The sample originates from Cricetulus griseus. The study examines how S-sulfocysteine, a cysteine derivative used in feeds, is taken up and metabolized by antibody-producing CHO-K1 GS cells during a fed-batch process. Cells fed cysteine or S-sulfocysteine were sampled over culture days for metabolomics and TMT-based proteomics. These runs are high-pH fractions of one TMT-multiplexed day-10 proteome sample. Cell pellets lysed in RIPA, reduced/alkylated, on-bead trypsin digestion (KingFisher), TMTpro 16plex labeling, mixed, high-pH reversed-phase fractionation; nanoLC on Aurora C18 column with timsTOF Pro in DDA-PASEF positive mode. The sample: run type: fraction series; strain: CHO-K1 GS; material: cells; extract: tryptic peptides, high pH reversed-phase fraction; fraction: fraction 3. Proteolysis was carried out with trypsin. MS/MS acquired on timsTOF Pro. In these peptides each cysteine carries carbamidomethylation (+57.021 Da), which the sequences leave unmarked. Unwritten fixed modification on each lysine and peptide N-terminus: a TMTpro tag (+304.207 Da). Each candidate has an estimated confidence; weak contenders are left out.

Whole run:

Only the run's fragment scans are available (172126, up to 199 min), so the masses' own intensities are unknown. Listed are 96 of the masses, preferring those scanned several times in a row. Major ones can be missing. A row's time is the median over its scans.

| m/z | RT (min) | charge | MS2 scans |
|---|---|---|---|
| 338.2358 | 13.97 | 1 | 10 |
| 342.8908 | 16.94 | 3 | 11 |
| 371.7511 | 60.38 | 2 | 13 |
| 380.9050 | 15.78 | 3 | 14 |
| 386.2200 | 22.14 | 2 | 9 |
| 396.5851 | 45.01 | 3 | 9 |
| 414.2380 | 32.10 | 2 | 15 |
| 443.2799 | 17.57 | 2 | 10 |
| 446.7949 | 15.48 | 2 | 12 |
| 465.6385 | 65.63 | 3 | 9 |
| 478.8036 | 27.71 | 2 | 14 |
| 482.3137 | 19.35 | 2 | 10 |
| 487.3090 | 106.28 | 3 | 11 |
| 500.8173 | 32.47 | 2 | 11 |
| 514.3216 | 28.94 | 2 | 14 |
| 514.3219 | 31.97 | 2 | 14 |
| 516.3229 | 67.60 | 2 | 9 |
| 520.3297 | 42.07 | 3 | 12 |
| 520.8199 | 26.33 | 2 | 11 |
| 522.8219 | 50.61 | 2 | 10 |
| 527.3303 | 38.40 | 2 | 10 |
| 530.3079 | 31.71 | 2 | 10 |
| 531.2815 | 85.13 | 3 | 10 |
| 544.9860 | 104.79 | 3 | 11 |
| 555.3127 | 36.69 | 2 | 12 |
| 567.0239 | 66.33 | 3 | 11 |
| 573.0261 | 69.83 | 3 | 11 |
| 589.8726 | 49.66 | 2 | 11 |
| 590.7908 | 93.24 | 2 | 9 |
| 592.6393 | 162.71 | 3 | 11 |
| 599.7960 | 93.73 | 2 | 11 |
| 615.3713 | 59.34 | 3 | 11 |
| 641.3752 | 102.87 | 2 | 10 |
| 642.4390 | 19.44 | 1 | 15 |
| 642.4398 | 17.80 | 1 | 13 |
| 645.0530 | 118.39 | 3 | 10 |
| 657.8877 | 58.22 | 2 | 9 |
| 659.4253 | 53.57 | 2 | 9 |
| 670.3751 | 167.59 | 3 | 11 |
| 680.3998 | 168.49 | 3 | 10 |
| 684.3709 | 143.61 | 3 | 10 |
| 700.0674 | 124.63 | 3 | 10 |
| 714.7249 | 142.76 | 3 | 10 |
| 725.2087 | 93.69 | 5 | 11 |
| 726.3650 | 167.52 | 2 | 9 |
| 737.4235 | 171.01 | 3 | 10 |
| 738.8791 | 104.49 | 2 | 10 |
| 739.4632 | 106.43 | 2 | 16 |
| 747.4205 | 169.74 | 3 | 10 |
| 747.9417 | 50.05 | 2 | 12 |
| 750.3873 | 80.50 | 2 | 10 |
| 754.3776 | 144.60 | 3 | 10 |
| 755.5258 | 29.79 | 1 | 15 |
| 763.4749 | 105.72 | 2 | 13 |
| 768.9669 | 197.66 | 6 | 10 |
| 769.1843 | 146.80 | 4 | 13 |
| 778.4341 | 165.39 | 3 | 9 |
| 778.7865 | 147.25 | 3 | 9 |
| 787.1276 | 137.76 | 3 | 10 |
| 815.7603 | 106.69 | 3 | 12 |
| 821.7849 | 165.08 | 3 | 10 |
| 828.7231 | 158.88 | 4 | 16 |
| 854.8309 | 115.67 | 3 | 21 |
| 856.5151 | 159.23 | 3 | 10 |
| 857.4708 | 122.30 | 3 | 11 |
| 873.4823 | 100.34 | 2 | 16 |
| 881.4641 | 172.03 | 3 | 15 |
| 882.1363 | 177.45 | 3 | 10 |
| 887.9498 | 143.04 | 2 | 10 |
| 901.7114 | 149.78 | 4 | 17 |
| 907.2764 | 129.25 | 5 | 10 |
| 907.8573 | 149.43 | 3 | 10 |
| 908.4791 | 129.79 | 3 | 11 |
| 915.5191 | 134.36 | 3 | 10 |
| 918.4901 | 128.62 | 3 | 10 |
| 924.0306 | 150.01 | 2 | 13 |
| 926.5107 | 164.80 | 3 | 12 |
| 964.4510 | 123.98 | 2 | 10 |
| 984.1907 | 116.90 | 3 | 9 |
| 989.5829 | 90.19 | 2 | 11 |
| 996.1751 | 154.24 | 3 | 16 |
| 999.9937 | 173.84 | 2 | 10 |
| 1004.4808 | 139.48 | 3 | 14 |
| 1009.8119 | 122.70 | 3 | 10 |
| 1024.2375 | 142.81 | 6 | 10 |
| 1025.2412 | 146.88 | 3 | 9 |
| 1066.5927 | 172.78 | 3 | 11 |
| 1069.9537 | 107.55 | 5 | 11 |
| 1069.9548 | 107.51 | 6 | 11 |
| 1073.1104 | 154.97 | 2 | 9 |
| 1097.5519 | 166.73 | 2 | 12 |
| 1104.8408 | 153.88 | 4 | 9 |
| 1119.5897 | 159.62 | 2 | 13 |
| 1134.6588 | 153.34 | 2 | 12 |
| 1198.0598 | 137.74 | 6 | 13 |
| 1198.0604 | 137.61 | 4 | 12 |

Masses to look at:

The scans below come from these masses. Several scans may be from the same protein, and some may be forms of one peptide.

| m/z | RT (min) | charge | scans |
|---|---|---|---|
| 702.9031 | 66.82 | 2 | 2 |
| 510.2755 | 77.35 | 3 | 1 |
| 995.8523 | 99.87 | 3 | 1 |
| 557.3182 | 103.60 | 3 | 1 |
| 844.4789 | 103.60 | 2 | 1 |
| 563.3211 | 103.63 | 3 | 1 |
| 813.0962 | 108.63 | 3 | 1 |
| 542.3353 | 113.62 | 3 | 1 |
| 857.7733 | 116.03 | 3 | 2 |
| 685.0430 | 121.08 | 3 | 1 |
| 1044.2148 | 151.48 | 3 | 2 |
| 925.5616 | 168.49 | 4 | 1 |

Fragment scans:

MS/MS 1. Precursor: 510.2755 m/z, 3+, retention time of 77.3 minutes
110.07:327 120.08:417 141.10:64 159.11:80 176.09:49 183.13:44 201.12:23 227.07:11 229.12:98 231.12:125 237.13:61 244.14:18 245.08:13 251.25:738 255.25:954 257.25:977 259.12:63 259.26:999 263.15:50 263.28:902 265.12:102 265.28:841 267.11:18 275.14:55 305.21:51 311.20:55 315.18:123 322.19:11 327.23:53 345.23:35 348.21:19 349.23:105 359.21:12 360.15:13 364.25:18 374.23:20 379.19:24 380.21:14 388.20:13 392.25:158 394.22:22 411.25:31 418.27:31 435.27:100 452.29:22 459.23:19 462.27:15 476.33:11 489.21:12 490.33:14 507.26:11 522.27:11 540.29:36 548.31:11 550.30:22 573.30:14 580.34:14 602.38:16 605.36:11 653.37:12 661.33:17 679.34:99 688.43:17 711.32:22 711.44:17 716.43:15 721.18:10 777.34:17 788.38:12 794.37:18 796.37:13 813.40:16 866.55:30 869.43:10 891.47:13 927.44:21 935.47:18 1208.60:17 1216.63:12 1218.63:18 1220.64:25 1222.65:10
Ion assignments:
* 411.25 = y3
* 540.29 = y4
* 653.37 = y5
* 813.40 = y6
* 927.44 = y7
* 392.25 = b1
* 602.38 = b3
* 716.43 = b4
* 394.22 = y3-NH3
* 796.37 = y6-NH3
* 364.25 = a1
* 688.43 = a4
* 110.07 = immonium H
* 305.21 = cleaved tag
Potential peptides:
- SPINCLEHVR | 90%
Protein: Transmembrane protein 259 (A0A8C2QLP8)

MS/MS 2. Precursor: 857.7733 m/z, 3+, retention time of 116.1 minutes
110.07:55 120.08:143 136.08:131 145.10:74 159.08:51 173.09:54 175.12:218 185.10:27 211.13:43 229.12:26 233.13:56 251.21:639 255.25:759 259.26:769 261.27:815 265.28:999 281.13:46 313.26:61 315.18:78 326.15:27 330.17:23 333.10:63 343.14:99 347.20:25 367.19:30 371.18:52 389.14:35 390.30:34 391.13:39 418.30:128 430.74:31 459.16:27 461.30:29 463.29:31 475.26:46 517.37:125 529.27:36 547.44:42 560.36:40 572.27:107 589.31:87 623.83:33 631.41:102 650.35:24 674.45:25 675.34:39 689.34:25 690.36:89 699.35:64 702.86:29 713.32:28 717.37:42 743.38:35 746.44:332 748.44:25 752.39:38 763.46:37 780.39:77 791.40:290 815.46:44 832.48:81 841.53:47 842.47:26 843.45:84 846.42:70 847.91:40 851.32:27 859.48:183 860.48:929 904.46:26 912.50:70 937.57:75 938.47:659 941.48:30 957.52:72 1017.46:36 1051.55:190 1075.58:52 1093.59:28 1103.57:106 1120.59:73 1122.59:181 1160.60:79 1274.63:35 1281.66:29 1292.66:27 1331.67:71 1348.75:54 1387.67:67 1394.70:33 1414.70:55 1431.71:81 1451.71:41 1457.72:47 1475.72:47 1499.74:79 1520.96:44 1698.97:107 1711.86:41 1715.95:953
Ion assignments:
* 175.12 = y1
* 347.20 = y3
* 475.26 = y5
* 589.31 = y6
* 690.36 = y7
* 791.40 = y8
* 938.47 = y9
* 1051.55 = y10
* 1122.59 = y11
* 1394.70 = y14
* 1451.71 = y15
* 1711.86 = y17
* 418.30 = b1
* 517.37 = b2
* 631.41 = b3
* 746.44 = b4
* 860.48 = b5
* 957.52 = b6
* 1120.59 = b7
* 689.34 = y14-NH3^2
* 717.37 = y15-H2O^2
* 847.91 = y17-NH3^2
* 842.47 = b5-H2O
* 843.45 = b5-NH3
* 1103.57 = b7-NH3
* 1160.60 = b8-NH3
* 1274.63 = b9-NH3
* 1331.67 = b10-NH3
* 1431.71 = b11-H2O
* 390.30 = a1
* 832.48 = a5
* 120.08 = immonium F
* 136.08 = immonium Y
Potential peptides:
- IVNDNPYGNGTAIFTTNGATAR | 99%
Protein: Methylmalonate-semialdehyde/malonate-semialdehyde dehydrogenase [acylating], mitochondrial (Aldh6a1, A0A8C2N1P2)

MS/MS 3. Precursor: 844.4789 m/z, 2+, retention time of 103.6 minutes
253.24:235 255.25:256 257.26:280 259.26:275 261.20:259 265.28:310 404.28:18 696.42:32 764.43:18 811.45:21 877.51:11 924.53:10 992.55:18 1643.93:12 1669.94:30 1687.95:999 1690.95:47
Ion assignments:
* 696.42 = y4
* 811.45 = y5
* 924.53 = y6
* 404.28 = b1
* 764.43 = b4
* 877.51 = b5
* 992.55 = b6
* 1687.95 = prec
Potential peptides:
- VCSLIDSGTK | 90%
Protein: Methylmalonate-semialdehyde/malonate-semialdehyde dehydrogenase [acylating], mitochondrial (Aldh6a1, A0A8C2N1P2)

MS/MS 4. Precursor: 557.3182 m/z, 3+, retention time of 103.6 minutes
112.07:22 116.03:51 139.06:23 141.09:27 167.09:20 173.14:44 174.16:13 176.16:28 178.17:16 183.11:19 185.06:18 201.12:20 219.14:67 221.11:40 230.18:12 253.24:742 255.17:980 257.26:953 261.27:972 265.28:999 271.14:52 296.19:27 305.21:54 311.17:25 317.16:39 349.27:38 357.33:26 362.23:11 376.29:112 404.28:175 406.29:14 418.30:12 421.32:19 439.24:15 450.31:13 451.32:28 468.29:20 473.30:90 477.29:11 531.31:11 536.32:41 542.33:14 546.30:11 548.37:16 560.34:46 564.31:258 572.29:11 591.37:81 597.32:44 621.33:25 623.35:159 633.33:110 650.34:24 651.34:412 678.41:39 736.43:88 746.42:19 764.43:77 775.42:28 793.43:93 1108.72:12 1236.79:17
Against scan 3, the neutral mass is about 18.01 Da lighter. The peaks in common include that scan's b1 and b4. Shifted by that mass: scan 3's y4 to 678.41, y5 to 793.43.
Ion assignments:
* 451.32 = y1
* 591.37 = y3
* 296.19 = y3^2
* 678.41 = y4
* 793.43 = y5
* 404.28 = b1
* 564.31 = b2
* 651.34 = b3
* 764.43 = b4
* 775.42 = y5-H2O
* 546.30 = b2-H2O
* 633.33 = b3-H2O
* 746.42 = b4-H2O
* 376.29 = a1
* 536.32 = a2
* 623.35 = a3
* 736.43 = a4
* 305.21 = cleaved tag
Potential peptides:
- VCSLIDSGT[Dehydrated]K | 80%
- other | 20%
Protein: Methylmalonate-semialdehyde/malonate-semialdehyde dehydrogenase [acylating], mitochondrial (Aldh6a1, A0A8C2N1P2), if the peptide is right

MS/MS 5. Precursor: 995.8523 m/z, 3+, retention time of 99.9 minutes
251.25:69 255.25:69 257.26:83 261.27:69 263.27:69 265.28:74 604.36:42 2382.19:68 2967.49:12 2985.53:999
Ion assignments:
* 2382.19 = y18
* 604.36 = b3
* 2985.53 = prec
Potential peptides:
- ALDPPNSNCYVCASKPEVTVR | 60%
- other | 40%
Protein: SUMO-activating enzyme subunit 2 (Uba2, A0A8C2QCQ7), if the peptide is right

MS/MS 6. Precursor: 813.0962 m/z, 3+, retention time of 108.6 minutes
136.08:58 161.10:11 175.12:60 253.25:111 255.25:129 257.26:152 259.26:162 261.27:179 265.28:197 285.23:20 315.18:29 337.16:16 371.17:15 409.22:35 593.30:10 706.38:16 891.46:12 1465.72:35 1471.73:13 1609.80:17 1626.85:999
Ion assignments: no assignments
Potential peptides:
- TFMETTDPSTASTLQAK | 60%
- IM[Oxidation]FAWGQRTDVTFEFIR | 10%
- other | 30%
The fragments do not clearly separate these candidates.
Protein: Dystonin (Dst, A0A9J7J1E6), if the peptide is right

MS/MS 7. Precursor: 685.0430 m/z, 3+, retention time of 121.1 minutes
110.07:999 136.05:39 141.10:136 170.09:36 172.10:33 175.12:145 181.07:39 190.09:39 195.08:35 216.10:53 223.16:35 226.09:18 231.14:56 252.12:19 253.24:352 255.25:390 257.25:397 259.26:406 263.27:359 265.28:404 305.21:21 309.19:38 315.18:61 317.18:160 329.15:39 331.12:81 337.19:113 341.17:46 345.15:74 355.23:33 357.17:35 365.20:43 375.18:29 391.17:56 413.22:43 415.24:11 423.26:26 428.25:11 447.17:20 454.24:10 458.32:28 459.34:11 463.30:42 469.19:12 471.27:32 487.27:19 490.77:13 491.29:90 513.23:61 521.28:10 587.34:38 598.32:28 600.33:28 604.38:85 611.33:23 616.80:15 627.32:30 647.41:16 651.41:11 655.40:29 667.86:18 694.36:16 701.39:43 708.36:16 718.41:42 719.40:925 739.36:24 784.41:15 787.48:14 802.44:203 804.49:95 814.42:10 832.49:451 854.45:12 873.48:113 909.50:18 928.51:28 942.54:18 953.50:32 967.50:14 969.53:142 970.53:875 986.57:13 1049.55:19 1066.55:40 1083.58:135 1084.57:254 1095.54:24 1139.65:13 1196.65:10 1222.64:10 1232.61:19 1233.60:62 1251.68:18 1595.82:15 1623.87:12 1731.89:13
Ion assignments:
* 175.12 = y1
* 458.32 = y4
* 587.34 = y5
* 701.39 = y6
* 802.44 = y7
* 873.48 = y8
* 970.53 = y9
* 1084.57 = y10
* 611.33 = y11^2
* 667.86 = y12^2
* 491.29 = b1
* 604.38 = b2
* 719.40 = b3
* 832.49 = b4
* 969.53 = b5
* 1083.58 = b6
* 1251.68 = b8
* 1595.82 = b11
* 953.50 = y9-NH3
* 1066.55 = b6-NH3
* 463.30 = a1
* 804.49 = a4
* 513.23 = int PATNE
* 110.07 = immonium H
* 305.21 = cleaved tag
Potential peptides:
- WIDIHNPATNEIIGR | 99%
Protein: Methylmalonate-semialdehyde/malonate-semialdehyde dehydrogenase [acylating], mitochondrial (Aldh6a1, A0A8C2N1P2)

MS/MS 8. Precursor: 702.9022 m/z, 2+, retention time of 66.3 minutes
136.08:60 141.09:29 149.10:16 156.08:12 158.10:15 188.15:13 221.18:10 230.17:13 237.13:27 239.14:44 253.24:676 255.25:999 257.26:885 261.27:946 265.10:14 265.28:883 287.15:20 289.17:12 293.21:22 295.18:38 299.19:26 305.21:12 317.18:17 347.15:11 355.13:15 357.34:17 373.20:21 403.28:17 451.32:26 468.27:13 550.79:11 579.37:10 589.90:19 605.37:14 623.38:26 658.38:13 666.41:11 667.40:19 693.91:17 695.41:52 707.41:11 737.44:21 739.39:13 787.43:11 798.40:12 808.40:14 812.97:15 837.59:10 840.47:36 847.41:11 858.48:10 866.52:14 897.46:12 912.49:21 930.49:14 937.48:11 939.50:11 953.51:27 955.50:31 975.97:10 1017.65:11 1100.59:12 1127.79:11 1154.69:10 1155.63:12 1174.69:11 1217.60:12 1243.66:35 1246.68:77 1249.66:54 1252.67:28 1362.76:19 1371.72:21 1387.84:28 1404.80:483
Ion assignments:
* 451.32 = y1
* 579.37 = y2
* 666.41 = y3
* 737.44 = y4
* 953.51 = y6
* 739.39 = b4
* 808.40 = b5-H2O
* 305.21 = cleaved tag
Potential peptides:
- FSEASQK | 90%
Protein: Dystonin (Dst, A0A9J7J1E6)

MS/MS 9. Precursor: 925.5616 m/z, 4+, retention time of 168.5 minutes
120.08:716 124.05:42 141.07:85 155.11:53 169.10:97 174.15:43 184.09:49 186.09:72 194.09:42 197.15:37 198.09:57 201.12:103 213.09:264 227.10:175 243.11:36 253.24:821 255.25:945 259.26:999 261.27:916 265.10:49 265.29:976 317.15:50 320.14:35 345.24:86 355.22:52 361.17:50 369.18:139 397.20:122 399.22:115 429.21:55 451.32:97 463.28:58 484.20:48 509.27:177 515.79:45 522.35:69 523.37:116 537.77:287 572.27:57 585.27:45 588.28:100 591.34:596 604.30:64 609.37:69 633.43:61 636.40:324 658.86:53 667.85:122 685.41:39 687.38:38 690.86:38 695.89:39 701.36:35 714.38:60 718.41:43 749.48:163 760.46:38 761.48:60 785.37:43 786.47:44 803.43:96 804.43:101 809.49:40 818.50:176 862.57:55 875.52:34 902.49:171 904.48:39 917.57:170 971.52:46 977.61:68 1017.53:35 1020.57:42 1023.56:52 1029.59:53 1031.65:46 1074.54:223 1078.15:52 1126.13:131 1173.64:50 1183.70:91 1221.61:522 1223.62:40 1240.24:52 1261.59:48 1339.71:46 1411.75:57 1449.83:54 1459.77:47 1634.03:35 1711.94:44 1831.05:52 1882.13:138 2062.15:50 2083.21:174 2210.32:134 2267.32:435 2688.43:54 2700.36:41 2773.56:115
Ion assignments: no assignments
Potential peptides: no confident match

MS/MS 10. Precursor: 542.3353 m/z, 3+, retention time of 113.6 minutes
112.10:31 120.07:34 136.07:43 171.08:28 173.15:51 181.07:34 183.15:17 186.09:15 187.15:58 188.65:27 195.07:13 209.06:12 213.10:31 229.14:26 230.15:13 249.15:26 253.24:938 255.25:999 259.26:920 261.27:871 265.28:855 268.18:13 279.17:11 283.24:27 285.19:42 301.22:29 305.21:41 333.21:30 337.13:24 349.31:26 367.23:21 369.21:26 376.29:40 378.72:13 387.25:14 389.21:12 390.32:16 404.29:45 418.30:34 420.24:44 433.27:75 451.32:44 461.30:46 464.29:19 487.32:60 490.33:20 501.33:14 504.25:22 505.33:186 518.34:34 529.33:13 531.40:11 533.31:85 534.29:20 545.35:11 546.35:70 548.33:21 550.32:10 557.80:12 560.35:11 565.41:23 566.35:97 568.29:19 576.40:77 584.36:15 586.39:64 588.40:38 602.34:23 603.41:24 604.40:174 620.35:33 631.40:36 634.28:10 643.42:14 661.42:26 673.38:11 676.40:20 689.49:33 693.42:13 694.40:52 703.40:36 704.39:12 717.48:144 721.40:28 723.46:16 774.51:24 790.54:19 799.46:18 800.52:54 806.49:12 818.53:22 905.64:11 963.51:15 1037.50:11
Ion assignments:
* 451.32 = y1
* 566.35 = y2
* 694.40 = y3
* 404.29 = b1
* 505.33 = b2
* 604.40 = b3
* 717.48 = b4
* 818.53 = b5
* 548.33 = y2-H2O
* 676.40 = y3-H2O
* 487.32 = b2-H2O
* 586.39 = b3-H2O
* 800.52 = b5-H2O
* 376.29 = a1
* 576.40 = a3
* 689.49 = a4
* 790.54 = a5
Potential peptides:
- VTVLTLQDK | 90%
Protein: SUMO-activating enzyme subunit 2 (Uba2, A0A8C2QCQ7)

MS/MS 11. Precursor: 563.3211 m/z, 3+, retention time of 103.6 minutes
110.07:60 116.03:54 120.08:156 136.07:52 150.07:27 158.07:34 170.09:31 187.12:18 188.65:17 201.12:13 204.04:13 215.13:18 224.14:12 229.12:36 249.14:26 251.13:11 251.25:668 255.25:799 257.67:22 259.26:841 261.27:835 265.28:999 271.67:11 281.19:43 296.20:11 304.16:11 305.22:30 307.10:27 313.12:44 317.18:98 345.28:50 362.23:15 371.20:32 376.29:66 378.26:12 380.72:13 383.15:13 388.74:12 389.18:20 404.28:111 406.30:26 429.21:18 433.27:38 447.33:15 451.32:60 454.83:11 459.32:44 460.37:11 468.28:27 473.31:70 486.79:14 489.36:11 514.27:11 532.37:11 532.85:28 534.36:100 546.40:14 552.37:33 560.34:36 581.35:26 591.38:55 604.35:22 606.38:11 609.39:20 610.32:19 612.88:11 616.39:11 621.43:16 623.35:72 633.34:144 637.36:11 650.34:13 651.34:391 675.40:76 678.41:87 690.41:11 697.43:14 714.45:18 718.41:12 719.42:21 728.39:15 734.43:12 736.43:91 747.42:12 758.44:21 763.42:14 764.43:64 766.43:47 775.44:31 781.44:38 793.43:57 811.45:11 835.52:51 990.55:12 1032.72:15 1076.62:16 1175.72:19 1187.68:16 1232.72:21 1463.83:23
Same neutral mass as scan 3, at another charge and at about the same time. The peaks in common include scan 3's b1, b4 and y5.
Ion assignments:
* 451.32 = y1
* 552.37 = y2
* 609.39 = y3
* 811.45 = y5
* 404.28 = b1
* 651.34 = b3
* 764.43 = b4
* 534.36 = y2-H2O
* 591.38 = y3-H2O
* 296.20 = y3-H2O^2
* 678.41 = y4-H2O
* 793.43 = y5-H2O
* 633.34 = b3-H2O
* 376.29 = a1
* 623.35 = a3
* 736.43 = a4
Potential peptides:
- VCSLIDSGTK | 99%
Protein: Methylmalonate-semialdehyde/malonate-semialdehyde dehydrogenase [acylating], mitochondrial (Aldh6a1, A0A8C2N1P2)

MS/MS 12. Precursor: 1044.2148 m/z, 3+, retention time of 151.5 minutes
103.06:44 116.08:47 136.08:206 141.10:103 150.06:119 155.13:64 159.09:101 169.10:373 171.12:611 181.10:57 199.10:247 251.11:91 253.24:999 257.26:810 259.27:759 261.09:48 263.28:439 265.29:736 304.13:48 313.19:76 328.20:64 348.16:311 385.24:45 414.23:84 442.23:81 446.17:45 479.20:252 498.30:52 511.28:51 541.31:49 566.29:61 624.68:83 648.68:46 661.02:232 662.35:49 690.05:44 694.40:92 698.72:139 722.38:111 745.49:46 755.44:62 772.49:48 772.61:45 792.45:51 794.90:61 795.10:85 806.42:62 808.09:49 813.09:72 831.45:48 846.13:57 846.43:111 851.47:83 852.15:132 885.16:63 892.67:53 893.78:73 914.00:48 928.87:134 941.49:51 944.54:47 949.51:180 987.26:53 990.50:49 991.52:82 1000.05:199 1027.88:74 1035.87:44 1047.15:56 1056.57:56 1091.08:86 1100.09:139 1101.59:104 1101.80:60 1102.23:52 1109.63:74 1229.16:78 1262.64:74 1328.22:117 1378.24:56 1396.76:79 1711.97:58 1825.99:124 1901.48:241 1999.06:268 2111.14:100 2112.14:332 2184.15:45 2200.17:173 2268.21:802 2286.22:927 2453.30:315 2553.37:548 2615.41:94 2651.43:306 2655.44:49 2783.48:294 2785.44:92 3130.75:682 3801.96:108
Ion assignments:
* 251.11 = y2
* 348.16 = y3
* 479.20 = y4
* 1711.97 = b9
* 914.00 = b10^2
* 949.51 = b11^2
* 1999.06 = b12
* 1000.05 = b12^2
* 2112.14 = b13
* 1056.57 = b13^2
* 1100.09 = b14^2
* 2286.22 = b15
* 2553.37 = b18
* 2783.48 = b20
* 991.52 = b12-NH3^2
* 1091.08 = b14-H2O^2
* 2268.21 = b15-H2O
* 806.42 = int KEED
* 159.09 = immonium W
Potential peptides:
- TITSQWKEEDATLSSPAVVMPTM | 99%
Protein: Methylmalonate-semialdehyde/malonate-semialdehyde dehydrogenase [acylating], mitochondrial (Aldh6a1, A0A8C2N1P2)

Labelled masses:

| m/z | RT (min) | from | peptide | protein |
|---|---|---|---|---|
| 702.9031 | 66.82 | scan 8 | FSEASQK | Dst |
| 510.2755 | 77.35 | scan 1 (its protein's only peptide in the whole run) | SPINCLEHVR | Transmembrane protein 259 (A0A8C2QLP8) (rests on one peptide) |
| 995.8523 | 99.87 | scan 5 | ALDPPNSNCYVCASKPEVTVR (uncertain) | Uba2, if the peptide is right |
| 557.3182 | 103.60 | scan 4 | VCSLIDSGT[Dehydrated]K (uncertain) | Aldh6a1, if the peptide is right |
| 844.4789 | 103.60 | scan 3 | VCSLIDSGTK | Aldh6a1 |
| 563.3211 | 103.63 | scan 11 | VCSLIDSGTK | Aldh6a1 |
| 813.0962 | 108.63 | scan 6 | TFMETTDPSTASTLQAK (uncertain) | Dst, if the peptide is right |
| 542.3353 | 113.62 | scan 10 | VTVLTLQDK | Uba2 |
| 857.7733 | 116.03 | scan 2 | IVNDNPYGNGTAIFTTNGATAR | Aldh6a1 |
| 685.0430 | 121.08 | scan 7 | WIDIHNPATNEIIGR | Aldh6a1 |
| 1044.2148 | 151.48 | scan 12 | TITSQWKEEDATLSSPAVVMPTM | Aldh6a1 |
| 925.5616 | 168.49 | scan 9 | not assigned | - |

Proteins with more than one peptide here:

- Scans 2, 3, 7, 11 and 12: 4 peptides of Methylmalonate-semialdehyde/malonate-semialdehyde dehydrogenase [acylating], mitochondrial (Aldh6a1, A0A8C2N1P2). These scans cover residues 57-71, 368-377, 438-459 and 512-534 of its 536 residues. Scan 4 may belong here too.